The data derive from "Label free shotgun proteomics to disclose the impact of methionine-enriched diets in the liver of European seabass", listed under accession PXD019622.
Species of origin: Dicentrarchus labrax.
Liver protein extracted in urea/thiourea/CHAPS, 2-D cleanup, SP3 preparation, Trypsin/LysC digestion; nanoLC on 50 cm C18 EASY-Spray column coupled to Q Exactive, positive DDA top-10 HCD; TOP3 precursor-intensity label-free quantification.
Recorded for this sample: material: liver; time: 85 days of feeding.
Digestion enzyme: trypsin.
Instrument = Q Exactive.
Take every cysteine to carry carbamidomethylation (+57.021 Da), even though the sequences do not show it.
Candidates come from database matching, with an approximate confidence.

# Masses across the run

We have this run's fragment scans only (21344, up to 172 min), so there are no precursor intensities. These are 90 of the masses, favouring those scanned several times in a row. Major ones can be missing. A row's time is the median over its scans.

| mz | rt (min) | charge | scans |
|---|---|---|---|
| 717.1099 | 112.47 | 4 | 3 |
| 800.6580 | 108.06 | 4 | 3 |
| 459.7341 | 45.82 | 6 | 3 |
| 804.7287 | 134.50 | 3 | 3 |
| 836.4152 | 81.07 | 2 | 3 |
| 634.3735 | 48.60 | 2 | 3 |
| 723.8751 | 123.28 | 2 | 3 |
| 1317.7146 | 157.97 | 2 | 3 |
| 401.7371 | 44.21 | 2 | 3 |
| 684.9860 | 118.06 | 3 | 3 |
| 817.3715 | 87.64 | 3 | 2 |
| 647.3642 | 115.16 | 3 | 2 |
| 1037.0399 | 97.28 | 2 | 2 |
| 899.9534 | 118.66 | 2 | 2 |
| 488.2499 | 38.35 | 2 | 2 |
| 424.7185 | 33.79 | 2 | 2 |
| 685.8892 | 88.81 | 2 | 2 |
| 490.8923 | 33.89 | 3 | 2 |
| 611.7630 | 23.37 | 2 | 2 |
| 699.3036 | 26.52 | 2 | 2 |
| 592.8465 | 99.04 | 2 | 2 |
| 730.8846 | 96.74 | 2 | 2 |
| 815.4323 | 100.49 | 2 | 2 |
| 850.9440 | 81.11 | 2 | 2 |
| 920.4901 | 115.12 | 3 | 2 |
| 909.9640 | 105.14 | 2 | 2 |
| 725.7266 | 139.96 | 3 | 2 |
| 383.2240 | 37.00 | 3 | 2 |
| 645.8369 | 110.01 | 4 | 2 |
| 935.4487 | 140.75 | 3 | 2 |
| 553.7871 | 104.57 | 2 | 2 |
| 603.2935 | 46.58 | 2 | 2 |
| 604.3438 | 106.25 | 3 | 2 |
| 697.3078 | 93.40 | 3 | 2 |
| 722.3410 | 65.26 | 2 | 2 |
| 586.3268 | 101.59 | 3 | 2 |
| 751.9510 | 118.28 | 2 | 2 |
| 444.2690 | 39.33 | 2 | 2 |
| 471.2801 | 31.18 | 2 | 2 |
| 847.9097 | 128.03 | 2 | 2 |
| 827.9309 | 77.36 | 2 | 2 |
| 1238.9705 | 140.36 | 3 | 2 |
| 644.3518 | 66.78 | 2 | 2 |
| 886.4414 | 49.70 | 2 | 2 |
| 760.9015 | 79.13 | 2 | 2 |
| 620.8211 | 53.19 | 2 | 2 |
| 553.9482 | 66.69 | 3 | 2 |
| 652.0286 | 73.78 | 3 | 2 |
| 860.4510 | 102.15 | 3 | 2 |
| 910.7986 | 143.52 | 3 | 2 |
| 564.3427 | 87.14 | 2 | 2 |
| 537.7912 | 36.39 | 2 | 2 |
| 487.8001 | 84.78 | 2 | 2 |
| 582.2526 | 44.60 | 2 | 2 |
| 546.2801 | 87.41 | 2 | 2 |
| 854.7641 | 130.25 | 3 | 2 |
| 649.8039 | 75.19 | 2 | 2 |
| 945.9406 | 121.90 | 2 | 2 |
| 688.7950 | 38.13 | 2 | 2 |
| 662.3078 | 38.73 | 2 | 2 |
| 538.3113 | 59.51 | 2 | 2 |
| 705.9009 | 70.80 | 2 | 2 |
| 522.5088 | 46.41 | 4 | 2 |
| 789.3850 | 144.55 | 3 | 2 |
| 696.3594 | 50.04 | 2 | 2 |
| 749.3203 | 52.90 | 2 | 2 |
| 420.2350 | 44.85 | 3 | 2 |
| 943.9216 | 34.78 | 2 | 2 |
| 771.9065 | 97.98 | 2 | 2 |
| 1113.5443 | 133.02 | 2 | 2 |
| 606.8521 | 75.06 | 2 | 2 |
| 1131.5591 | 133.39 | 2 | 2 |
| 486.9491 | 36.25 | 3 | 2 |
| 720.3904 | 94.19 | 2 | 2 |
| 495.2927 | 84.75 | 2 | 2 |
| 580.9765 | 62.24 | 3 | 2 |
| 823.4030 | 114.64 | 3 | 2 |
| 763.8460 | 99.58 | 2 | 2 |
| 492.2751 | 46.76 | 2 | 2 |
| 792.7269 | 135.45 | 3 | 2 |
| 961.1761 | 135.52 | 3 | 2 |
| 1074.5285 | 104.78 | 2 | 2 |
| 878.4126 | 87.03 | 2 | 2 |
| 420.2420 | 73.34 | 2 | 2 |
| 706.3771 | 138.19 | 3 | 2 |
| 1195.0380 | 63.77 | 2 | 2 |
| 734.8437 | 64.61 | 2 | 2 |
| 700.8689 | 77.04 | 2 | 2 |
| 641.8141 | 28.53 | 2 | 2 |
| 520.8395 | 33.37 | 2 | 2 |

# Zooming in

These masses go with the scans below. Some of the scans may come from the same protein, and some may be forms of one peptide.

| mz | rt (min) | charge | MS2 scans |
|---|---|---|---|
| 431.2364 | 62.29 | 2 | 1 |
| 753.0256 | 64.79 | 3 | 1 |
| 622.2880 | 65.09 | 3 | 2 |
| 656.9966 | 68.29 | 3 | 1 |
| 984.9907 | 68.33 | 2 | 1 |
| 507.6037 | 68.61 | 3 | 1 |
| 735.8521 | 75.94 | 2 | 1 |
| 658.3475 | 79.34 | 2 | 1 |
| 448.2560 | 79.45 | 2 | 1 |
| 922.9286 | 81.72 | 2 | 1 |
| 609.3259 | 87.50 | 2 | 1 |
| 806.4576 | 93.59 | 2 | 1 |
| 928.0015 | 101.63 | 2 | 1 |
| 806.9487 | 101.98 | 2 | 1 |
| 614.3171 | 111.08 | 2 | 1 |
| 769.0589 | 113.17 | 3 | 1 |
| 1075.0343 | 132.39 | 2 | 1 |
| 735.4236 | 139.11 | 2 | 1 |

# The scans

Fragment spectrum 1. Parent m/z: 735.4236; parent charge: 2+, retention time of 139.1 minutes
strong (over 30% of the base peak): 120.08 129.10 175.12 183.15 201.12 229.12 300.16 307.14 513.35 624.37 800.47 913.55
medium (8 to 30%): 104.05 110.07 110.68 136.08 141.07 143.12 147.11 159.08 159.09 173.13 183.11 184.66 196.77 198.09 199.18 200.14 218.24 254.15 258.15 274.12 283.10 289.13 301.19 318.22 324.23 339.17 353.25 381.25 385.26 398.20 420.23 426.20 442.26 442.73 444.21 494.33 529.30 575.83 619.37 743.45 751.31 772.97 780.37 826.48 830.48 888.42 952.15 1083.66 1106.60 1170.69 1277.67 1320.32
Candidate: DIASGLIGPILICK, probability 99%
Protein: ferroxidase (f5, A0A8C4P120)
Marked peaks: 129.10 = y1-H2O | 147.11 = y1 | 201.12 = a2 | 229.12 = b2 | 258.15 = SGL internal | 289.13 = y2-H2O | 300.16 = b3 | 307.14 = y2 | 324.23 = PIL internal | 381.25 = LIGP internal | 420.23 = y3 | 426.20 = b5-H2O | 444.21 = b5 | 743.45 = y6 | 800.47 = y7 | 913.55 = y8 | 1083.66 = y10 | 1170.69 = y11

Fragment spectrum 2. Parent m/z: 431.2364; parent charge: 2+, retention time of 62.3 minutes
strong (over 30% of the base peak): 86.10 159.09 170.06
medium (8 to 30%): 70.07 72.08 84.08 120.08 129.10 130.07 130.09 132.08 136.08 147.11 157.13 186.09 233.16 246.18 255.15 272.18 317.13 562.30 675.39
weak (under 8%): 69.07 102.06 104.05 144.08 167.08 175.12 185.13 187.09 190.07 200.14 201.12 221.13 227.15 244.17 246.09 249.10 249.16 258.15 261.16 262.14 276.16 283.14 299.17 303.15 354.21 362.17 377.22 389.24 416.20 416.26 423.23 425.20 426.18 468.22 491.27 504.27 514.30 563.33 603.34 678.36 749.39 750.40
Candidate: WLANMVK, probability 99%
Protein: Sulfurtransferase (LOC127356753, A0A8C4DUS8)
Marked peaks: 72.08 = imm. V | 84.08 = imm. K-NH3 | 86.10 = imm. L/I | 104.05 = imm. M | 129.10 = y1-H2O | 130.09 = y1-NH3 | 147.11 = y1 | 157.13 = LA-CO internal | 159.09 = imm. W | 185.13 = LA internal | 186.09 = AN internal | 246.09 = NM internal | 246.18 = y2 | 272.18 = a2 | 299.17 = LAN internal | 317.13 = ANM internal | 377.22 = y3 | 416.20 = ANMV internal | 468.22 = b4-NH3 | 491.27 = y4 | 562.30 = y5 | 675.39 = y6

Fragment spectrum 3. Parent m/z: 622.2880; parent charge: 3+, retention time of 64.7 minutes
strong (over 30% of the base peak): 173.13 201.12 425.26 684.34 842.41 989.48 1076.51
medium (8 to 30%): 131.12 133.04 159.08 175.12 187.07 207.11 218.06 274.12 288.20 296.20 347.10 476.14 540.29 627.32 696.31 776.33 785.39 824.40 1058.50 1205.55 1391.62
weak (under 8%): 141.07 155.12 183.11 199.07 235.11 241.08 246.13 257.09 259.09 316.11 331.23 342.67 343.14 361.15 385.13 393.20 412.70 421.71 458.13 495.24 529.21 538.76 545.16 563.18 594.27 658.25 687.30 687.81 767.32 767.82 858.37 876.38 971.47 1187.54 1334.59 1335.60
Candidate: no confident match

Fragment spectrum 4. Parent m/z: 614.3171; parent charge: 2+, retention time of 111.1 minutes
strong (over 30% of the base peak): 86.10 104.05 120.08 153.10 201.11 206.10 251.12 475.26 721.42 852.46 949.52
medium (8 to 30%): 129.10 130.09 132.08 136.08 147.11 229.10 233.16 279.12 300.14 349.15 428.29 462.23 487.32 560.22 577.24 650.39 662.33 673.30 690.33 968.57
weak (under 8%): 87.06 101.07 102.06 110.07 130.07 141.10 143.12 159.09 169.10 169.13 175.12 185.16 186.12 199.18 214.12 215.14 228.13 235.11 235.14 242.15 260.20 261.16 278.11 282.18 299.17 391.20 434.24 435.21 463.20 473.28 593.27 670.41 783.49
Candidate: MFPMAYNLIK, probability 99%
Protein: SEC14-like protein 2 (sec14l7, A0A8C4DZT9)
Marked peaks: 86.10 = imm. L/I | 87.06 = imm. N | 104.05 = imm. M | 120.08 = imm. F | 129.10 = y1-H2O | 130.09 = y1-NH3 | 136.08 = imm. Y | 147.11 = y1 | 201.11 = PM-CO internal | 228.13 = NL internal | 229.10 = PM internal | 235.11 = AY internal | 251.12 = a2 | 260.20 = y2 | 278.11 = YN internal | 279.12 = b2 | 300.14 = PMA internal | 349.15 = AYN internal | 391.20 = YNL internal | 462.23 = AYNL internal | 463.20 = PMAY internal | 475.26 = y8++ | 487.32 = y4 | 577.24 = PMAYN internal | 650.39 = y5 | 690.33 = PMAYNL internal | 721.42 = y6 | 852.46 = y7 | 949.52 = y8

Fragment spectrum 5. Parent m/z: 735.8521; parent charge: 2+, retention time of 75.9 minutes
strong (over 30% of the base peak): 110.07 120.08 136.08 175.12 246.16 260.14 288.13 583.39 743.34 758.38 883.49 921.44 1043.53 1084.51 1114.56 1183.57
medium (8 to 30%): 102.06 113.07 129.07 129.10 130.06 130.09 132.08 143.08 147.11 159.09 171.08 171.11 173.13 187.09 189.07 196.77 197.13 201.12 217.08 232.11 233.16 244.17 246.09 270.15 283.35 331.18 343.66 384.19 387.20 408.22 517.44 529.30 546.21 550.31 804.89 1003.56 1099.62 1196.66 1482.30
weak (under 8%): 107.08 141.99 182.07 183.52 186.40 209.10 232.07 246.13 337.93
Candidate: TWVYYSGVNPER, probability 90%
Protein: ferroxidase (f5, A0A8C4P120)
Marked peaks: 102.06 = imm. E | 136.08 = imm. Y | 159.09 = imm. W | 175.12 = y1 | 260.14 = a2 | 288.13 = b2 | 384.19 = y3-NH3 | 387.20 = b3 | 758.38 = y7 | 921.44 = y8 | 1084.51 = y9 | 1183.57 = y10

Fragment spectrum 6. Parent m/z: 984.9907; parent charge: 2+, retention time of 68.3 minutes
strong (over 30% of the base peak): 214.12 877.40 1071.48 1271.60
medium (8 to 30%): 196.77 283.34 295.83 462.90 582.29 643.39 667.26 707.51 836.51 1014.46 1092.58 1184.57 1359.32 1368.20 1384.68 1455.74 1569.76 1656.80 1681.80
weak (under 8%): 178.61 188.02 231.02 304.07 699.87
Candidate: VNVSGGAISLGHPIGMSGCR, probability 99%
Protein: Acetyl-CoA acetyltransferase 2 (A0A8C4HHW6)
Marked peaks: 214.12 = b2 | 667.26 = y6 | 877.40 = y8 | 1014.46 = y9 | 1071.48 = y10 | 1092.58 = b12 | 1184.57 = y11 | 1271.60 = y12 | 1384.68 = y13 | 1569.76 = y16 | 1656.80 = y17

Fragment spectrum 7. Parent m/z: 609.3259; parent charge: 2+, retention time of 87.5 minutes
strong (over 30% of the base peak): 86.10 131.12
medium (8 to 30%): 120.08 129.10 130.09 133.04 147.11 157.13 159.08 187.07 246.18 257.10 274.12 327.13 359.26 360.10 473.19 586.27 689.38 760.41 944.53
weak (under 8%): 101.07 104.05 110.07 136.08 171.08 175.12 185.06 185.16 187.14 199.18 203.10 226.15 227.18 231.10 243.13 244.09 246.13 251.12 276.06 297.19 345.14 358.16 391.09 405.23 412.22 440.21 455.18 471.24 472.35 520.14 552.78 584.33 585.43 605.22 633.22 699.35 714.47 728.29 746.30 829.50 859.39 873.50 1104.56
Candidate: LCDDELILVK, probability 99%
Protein: T-complex protein 1 subunit alpha (tcp1, A0A8P4G7X0)
Marked peaks: 86.10 = imm. L/I | 129.10 = y1-H2O | 130.09 = y1-NH3 | 133.04 = imm. C(cam) | 147.11 = y1 | 199.18 = LI-CO internal | 227.18 = LI internal | 243.13 = EL internal | 246.13 = a2 | 246.18 = y2 | 274.12 = b2 | 276.06 = CD internal | 358.16 = DEL internal | 359.26 = y3 | 360.10 = DDE internal | 391.09 = CDD internal | 471.24 = DELI internal | 472.35 = y4 | 473.19 = DDEL internal | 520.14 = CDDE internal | 552.78 = y9++ | 585.43 = y5 | 605.22 = a5 | 633.22 = b5 | 714.47 = y6 | 728.29 = b6-H2O | 746.30 = b6 | 829.50 = y7 | 859.39 = b7 | 944.53 = y8 | 1104.56 = y9

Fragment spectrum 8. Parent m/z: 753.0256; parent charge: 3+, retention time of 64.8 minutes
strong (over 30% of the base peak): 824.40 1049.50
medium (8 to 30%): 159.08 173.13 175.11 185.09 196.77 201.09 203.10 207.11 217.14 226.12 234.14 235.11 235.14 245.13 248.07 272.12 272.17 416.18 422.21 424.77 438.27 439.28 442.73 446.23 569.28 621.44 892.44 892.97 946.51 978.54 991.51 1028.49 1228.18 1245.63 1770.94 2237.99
Candidate: TTSFAESCKPVPQPSAFGSMK, probability 90%
Protein: Glycogen synthase kinase-3 beta (A0A8P4KBL9)
Marked peaks: 159.08 = SA internal | 175.11 = a2 | 185.09 = b2-H2O | 201.09 = AE internal | 203.10 = b2 | 207.11 = SF-CO internal | 226.12 = PQ internal | 235.11 = SF internal | 248.07 = SC internal | 272.12 = b3-H2O | 422.21 = y4 | 569.28 = y5 | 824.40 = y8 | 1049.50 = y10 | 1245.63 = y12

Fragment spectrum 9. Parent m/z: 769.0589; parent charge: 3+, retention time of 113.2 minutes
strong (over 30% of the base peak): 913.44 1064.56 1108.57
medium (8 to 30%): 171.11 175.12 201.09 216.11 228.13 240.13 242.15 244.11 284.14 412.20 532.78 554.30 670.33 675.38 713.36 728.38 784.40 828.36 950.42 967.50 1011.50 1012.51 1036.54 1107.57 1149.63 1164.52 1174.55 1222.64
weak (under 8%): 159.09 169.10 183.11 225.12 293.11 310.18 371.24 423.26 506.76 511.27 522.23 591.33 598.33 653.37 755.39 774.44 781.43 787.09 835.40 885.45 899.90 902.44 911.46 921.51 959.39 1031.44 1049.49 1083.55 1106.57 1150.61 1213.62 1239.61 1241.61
Candidate: RIVGGDDAEVASAPWQVMLYK, probability 99%
Protein: Prothrombin (f2, A0A8C4GZK5)
Marked peaks: 159.09 = imm. W | 310.18 = y2 | 412.20 = PWQ internal | 423.26 = y3 | 506.76 = b10++ | 511.27 = PWQV internal | 532.78 = y8++ | 554.30 = y4 | 598.33 = b6 | 653.37 = y5 | 713.36 = b7 | 755.39 = PWQVML internal | 781.43 = y6 | 784.40 = b8 | 885.45 = a9 | 913.44 = b9 | 967.50 = y7 | 1012.51 = b10 | 1064.56 = y8 | 1083.55 = b11 | 1213.62 = a13 | 1222.64 = y10 | 1241.61 = b13

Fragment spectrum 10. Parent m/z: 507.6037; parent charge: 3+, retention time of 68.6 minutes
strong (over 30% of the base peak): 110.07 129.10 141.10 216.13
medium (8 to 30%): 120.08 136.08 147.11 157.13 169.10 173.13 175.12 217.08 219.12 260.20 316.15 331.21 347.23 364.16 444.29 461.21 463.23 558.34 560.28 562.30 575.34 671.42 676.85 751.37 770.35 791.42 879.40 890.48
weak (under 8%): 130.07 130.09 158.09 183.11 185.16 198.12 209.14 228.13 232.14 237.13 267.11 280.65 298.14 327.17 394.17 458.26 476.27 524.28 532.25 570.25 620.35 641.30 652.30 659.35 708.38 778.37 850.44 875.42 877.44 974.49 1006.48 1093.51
Candidate: APPEHVVSEVESKI, probability 99%
Protein: Sulfurtransferase (LOC127356753, A0A8C4DUS8)
Marked peaks: 110.07 = imm. H | 141.10 = a2 | 169.10 = b2 | 260.20 = y2 | 298.14 = VSE-H2O internal | 316.15 = VSE internal | 347.23 = y3 | 364.16 = PEH internal | 458.26 = y4-H2O | 461.21 = PPEH internal | 463.23 = PEHV internal | 476.27 = y4 | 532.25 = b5 | 560.28 = PPEHV internal | 562.30 = PEHVV internal | 575.34 = y5 | 659.35 = PPEHVV internal | 676.85 = y12++ | 791.42 = y7 | 890.48 = y8
Further peaks fit a co-eluting peptide: ALEHSNVVINLVGR [z=3] - 175.12 = y1 | 232.14 = y2 | 331.21 = y3 | 444.29 = y4 | 558.34 = y5 | 652.30 = b6 | 671.42 = y6 | 751.37 = b7 | 850.44 = b8

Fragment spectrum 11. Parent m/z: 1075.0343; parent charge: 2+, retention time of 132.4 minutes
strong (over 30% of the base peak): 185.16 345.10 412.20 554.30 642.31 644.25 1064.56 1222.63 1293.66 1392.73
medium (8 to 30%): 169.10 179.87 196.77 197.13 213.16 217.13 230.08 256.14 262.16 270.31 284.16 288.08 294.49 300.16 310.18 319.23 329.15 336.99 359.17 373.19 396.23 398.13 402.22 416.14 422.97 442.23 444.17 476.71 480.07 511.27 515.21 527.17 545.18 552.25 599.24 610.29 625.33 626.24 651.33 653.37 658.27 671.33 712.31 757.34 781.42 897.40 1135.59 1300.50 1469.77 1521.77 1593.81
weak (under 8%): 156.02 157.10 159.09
Compared with scan 9, the neutral mass is about 156.10 Da lighter. Shared peaks include that scan's y2, y4, y5, y6, y8 and y10. Moved by the same mass: scan 9's b6 to 442.23 (b5 here), b9 to 757.34 (b8 here).
Candidate: IVGGDDAEVASAPWQVMLYK, probability 99%
Protein: Prothrombin (f2, A0A8C4GZK5)
Marked peaks: 157.10 = VG internal | 159.09 = imm. W | 169.10 = AP internal | 185.16 = a2 | 213.16 = b2 | 230.08 = GGD internal | 288.08 = GDD internal | 300.16 = AEV internal | 310.18 = y2 | 329.15 = VGGD internal | 345.10 = GGDD internal | 359.17 = QVM internal | 412.20 = PWQ internal | 442.23 = b5 | 511.27 = PWQV internal | 554.30 = y4 | 610.29 = b7-H2O | 642.31 = PWQVM internal | 653.37 = y5 | 757.34 = b8 | 781.42 = y6 | 1064.56 = y8 | 1135.59 = y9 | 1222.63 = y10 | 1293.66 = y11 | 1392.73 = y12 | 1521.77 = y13

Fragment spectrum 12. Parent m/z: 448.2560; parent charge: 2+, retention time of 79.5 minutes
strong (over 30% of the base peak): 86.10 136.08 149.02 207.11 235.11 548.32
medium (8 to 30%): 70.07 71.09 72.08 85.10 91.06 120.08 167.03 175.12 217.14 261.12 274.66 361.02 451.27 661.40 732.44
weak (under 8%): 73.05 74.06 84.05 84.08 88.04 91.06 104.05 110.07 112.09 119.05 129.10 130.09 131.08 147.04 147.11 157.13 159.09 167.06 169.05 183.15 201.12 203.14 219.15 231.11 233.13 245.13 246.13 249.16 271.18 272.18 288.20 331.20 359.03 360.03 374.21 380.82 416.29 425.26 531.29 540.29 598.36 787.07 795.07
Candidate: not identified

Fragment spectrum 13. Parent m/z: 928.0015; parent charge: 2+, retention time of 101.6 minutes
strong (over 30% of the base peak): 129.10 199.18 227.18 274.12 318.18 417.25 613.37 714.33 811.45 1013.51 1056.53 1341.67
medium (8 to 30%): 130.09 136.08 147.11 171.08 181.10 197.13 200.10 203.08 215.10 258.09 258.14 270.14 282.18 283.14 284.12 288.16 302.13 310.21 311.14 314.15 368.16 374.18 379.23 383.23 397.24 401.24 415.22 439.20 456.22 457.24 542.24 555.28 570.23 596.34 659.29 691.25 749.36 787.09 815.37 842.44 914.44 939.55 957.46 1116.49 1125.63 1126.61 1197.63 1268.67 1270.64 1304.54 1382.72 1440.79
Candidate: VDSIISDWKPPEVIEK, probability 90%
Protein: SEC14-like protein 2 (sec14l7, A0A8C4DZT9)
Marked peaks: 129.10 = y1-H2O | 130.09 = y1-NH3 | 147.11 = y1 | 215.10 = b2 | 258.14 = y2-H2O | 284.12 = b3-H2O | 302.13 = b3 | 415.22 = b4 | 811.45 = y7 | 939.55 = y8 | 1125.63 = y9

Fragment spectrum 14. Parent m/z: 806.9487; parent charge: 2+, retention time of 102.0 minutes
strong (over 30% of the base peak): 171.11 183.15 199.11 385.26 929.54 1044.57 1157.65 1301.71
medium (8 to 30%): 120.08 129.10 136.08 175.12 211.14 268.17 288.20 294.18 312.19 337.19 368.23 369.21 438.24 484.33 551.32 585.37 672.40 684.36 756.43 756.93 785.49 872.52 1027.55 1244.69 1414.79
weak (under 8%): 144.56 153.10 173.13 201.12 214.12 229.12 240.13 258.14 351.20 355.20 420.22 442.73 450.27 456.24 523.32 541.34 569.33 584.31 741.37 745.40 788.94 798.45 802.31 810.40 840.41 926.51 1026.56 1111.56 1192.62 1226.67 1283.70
Candidate: TPIGSLN(deam)GSLSTVPLR, probability 99%
Protein: Acetyl-CoA acetyltransferase 2 (A0A8C4HHW6)
Marked peaks: 171.11 = a2 | 173.13 = SL-CO internal | 175.12 = y1 | 183.15 = PI-CO internal | 199.11 = b2 | 201.12 = SL internal | 211.14 = PI internal | 229.12 = LN(deam) internal | 240.13 = IGS-H2O internal | 258.14 = IGS internal | 268.17 = PIG internal | 288.20 = y2 | 294.18 = b3-H2O | 312.19 = b3 | 351.20 = b4-H2O | 355.20 = PIGS internal | 368.23 = y3-NH3 | 369.21 = b4 | 385.26 = y3 | 438.24 = b5-H2O | 456.24 = b5 | 484.33 = y4 | 541.34 = a6 | 551.32 = b6-H2O | 569.33 = b6 | 585.37 = y5 | 672.40 = y6 | 684.36 = b7 | 741.37 = b8 | 756.43 = y15++ | 756.93 = y15++ M+1 | 785.49 = y7 | 810.40 = b9-H2O | 872.52 = y8 | 929.54 = y9 | 1026.56 = y10-H2O | 1027.55 = y10-NH3 | 1044.57 = y10 | 1111.56 = b12-H2O | 1157.65 = y11 | 1226.67 = y12-H2O | 1244.69 = y12 | 1283.70 = y13-H2O | 1301.71 = y13 | 1414.79 = y14

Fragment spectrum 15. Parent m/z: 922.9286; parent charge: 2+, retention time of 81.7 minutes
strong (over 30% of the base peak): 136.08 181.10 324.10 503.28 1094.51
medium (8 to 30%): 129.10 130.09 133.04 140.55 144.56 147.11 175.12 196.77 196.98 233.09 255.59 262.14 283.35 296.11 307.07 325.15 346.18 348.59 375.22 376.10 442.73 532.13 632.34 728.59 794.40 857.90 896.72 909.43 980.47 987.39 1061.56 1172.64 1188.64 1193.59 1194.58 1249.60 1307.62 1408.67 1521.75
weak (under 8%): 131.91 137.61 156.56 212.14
Candidate: YCLTNVNADYQGALDK, probability 99%
Protein: Ig-like domain-containing protein (A0A8P4GT64)
Marked peaks: 129.10 = y1-H2O | 130.09 = y1-NH3 | 133.04 = imm. C(cam) | 136.08 = imm. Y | 147.11 = y1 | 262.14 = y2 | 296.11 = a2 | 324.10 = b2 | 375.22 = y3 | 503.28 = y5 | 794.40 = y7 | 909.43 = y8 | 980.47 = y9 | 1094.51 = y10 | 1193.59 = y11 | 1194.58 = y11 M+1 | 1307.62 = y12 | 1408.67 = y13 | 1521.75 = y14

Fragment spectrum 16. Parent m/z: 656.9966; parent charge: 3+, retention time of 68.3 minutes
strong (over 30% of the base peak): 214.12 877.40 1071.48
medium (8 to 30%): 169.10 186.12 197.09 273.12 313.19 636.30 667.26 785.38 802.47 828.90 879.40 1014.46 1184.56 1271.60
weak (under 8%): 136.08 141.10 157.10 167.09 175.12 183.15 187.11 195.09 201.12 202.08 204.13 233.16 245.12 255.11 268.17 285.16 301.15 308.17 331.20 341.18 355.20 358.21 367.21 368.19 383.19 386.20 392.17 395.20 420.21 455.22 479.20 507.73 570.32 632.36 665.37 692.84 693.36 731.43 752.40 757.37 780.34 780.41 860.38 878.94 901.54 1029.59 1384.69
Same neutral mass as scan 6, in a different charge state and at about the same time. Recurring here: that scan's b2, y6, y8, y9, y10, y11, y12 and y13.
Candidate: VNVSGGAISLGHPIGMSGCR, probability 99%
Protein: Acetyl-CoA acetyltransferase 2 (A0A8C4HHW6)
Marked peaks: 167.09 = GH-CO internal | 169.10 = VS-H2O internal | 175.12 = y1 | 186.12 = a2 | 187.11 = VS internal | 195.09 = GH internal | 197.09 = b2-NH3 | 201.12 = IS internal | 202.08 = SGG internal | 214.12 = b2 | 268.17 = PIG internal | 273.12 = SGGA internal | 301.15 = NVS internal | 308.17 = LGH internal | 313.19 = b3 | 383.19 = b4-NH3 | 392.17 = y3 | 395.20 = SLGH internal | 479.20 = y4 | 507.73 = y9++ | 636.30 = y12++ | 667.26 = y6 | 692.84 = y13++ | 780.34 = y7 | 780.41 = b17-H2O++ | 785.38 = y16++ | 828.90 = y17++ | 860.38 = y8-NH3 | 877.40 = y8 | 1014.46 = y9 | 1071.48 = y10 | 1184.56 = y11 | 1271.60 = y12 | 1384.69 = y13
Further peaks fit a co-eluting peptide: GVQQVAVVITDGK [z=2] - 157.10 = b2 | 204.13 = y2 | 285.16 = b3 | 420.21 = y4 | 632.36 = y6 | 731.43 = y7 | 802.47 = y8 | 901.54 = y9 | 1029.59 = y10

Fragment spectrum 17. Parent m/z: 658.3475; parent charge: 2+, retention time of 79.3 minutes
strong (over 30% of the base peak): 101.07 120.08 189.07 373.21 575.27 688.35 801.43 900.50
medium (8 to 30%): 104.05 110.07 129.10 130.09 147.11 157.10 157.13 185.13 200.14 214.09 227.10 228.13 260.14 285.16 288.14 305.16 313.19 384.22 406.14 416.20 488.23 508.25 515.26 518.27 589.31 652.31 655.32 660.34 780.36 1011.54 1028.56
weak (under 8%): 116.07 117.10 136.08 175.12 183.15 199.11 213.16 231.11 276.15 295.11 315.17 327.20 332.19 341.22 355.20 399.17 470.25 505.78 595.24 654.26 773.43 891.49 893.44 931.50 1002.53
Candidate: MGVQVLISDPEK, probability 99%
Protein: T-complex protein 1 subunit alpha (tcp1, A0A8P4G7X0)
Marked peaks: 101.07 = imm. Q | 104.05 = imm. M | 129.10 = y1-H2O | 130.09 = y1-NH3 | 147.11 = y1 | 157.10 = GV internal | 189.07 = b2 | 199.11 = PE-CO internal | 200.14 = VQ-CO internal | 213.16 = VL internal | 227.10 = PE internal | 228.13 = VQ internal | 260.14 = a3 | 276.15 = y2 | 285.16 = GVQ internal | 288.14 = b3 | 327.20 = VQV internal | 341.22 = QVL internal | 355.20 = y3-H2O | 373.21 = y3 | 384.22 = GVQV internal | 399.17 = b4-NH3 | 416.20 = b4 | 488.23 = y4 | 505.78 = y9-H2O++ | 515.26 = b5 | 575.27 = y5 | 688.35 = y6 | 801.43 = y7 | 900.50 = y8 | 1011.54 = y9-NH3 | 1028.56 = y9

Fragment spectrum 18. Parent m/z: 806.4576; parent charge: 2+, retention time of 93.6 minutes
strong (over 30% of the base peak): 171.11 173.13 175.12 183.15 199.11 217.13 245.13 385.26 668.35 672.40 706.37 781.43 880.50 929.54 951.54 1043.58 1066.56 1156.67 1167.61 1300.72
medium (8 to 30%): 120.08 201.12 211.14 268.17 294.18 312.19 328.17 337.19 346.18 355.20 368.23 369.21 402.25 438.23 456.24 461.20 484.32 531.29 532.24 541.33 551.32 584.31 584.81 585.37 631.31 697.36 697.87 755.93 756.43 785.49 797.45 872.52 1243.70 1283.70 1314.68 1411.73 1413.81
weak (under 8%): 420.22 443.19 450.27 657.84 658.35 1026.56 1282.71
Compared with scan 14, the neutral mass is about 0.98 Da lighter. The peaks in common include scan 14's y1, y3, y4, y5, y6, y7, y8 and y9. Shifted by that mass: that scan's y10 to 1043.58, y11 to 1156.67, y12 to 1243.70, y13 to 1300.72, y14 to 1413.81.
Candidate: TPIGSLNGSLSTVPLR, probability 99%
Protein: Acetyl-CoA acetyltransferase 2 (A0A8C4HHW6)
Marked peaks: 171.11 = a2 | 175.12 = y1 | 183.15 = PI-CO internal | 199.11 = b2 | 211.14 = PI internal | 268.17 = PIG internal | 294.18 = b3-H2O | 312.19 = b3 | 355.20 = PIGS internal | 368.23 = y3-NH3 | 369.21 = b4 | 385.26 = y3 | 438.23 = b5-H2O | 456.24 = b5 | 484.32 = y4 | 551.32 = b6-H2O | 585.37 = y5 | 672.40 = y6 | 755.93 = y15++ | 756.43 = y15++ M+1 | 785.49 = y7 | 797.45 = p-H2O++ | 872.52 = y8 | 929.54 = y9 | 1026.56 = y10-NH3 | 1043.58 = y10 | 1156.67 = y11 | 1243.70 = y12 | 1282.71 = y13-H2O | 1283.70 = y13-NH3 | 1300.72 = y13 | 1413.81 = y14
Further peaks fit a co-eluting peptide: SLPFTDAVIHEVQR [z=2] - 201.12 = b2 | 402.25 = y3 | 531.29 = y4 | 668.35 = y5 | 781.43 = y6 | 880.50 = y7 | 951.54 = y8 | 1066.56 = y9 | 1167.61 = y10 | 1314.68 = y11 | 1411.73 = y12

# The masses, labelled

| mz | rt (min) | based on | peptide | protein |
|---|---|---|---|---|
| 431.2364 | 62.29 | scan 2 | WLANMVK | Sulfurtransferase (A0A8C4DUS8) |
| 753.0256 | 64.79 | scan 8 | TTSFAESCKPVPQPSAFGSMK | Glycogen synthase kinase-3 beta (A0A8P4KBL9) |
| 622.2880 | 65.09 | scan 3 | unlabelled | - |
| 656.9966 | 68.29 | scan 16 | VNVSGGAISLGHPIGMSGCR | Acetyl-CoA acetyltransferase 2 (A0A8C4HHW6) |
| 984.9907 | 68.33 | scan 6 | VNVSGGAISLGHPIGMSGCR | Acetyl-CoA acetyltransferase 2 (A0A8C4HHW6) |
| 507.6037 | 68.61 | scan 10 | APPEHVVSEVESKI | Sulfurtransferase (A0A8C4DUS8) |
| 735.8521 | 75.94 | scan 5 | TWVYYSGVNPER | ferroxidase (A0A8C4P120) |
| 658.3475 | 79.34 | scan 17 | MGVQVLISDPEK | tcp1 |
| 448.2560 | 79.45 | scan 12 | unlabelled | - |
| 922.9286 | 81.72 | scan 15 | YCLTNVNADYQGALDK | Ig-like domain-containing protein (A0A8P4GT64) |
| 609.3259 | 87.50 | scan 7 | LCDDELILVK | tcp1 |
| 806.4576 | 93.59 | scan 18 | TPIGSLNGSLSTVPLR | Acetyl-CoA acetyltransferase 2 (A0A8C4HHW6) |
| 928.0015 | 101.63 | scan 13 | VDSIISDWKPPEVIEK | sec14l7 |
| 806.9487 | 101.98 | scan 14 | TPIGSLN(deam)GSLSTVPLR | Acetyl-CoA acetyltransferase 2 (A0A8C4HHW6) |
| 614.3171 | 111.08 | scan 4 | MFPMAYNLIK | sec14l7 |
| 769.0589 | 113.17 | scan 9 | RIVGGDDAEVASAPWQVMLYK | Prothrombin (A0A8C4GZK5) |
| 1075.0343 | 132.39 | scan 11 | IVGGDDAEVASAPWQVMLYK | Prothrombin (A0A8C4GZK5) |
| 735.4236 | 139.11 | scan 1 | DIASGLIGPILICK | ferroxidase (A0A8C4P120) |

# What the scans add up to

- Scans 1 and 5: 2 peptides of ferroxidase (f5, A0A8C4P120). These scans cover residues 515-528 and 1494-1505 of its 1987 residues.
- Scans 2 and 10: 2 peptides of Sulfurtransferase (LOC127356753, A0A8C4DUS8). These scans cover residues 17-23 and 286-299 of its 299 residues.
- Scans 4 and 13: 2 peptides of SEC14-like protein 2 (sec14l7, A0A8C4DZT9). These scans cover residues 68-83 and 198-207 of its 399 residues.
- Scans 6, 14, 16 and 18: 2 peptides of Acetyl-CoA acetyltransferase 2 (A0A8C4HHW6). These scans cover residues 16-31 and 342-361 of its 397 residues.
- Scans 7 and 17: 2 peptides of T-complex protein 1 subunit alpha (tcp1, A0A8P4G7X0). These scans cover residues 251-262 and 359-368 of its 558 residues.
- Scans 9 and 11: 2 peptides of Prothrombin (f2, A0A8C4GZK5). These scans cover residues 357-377 of its 619 residues.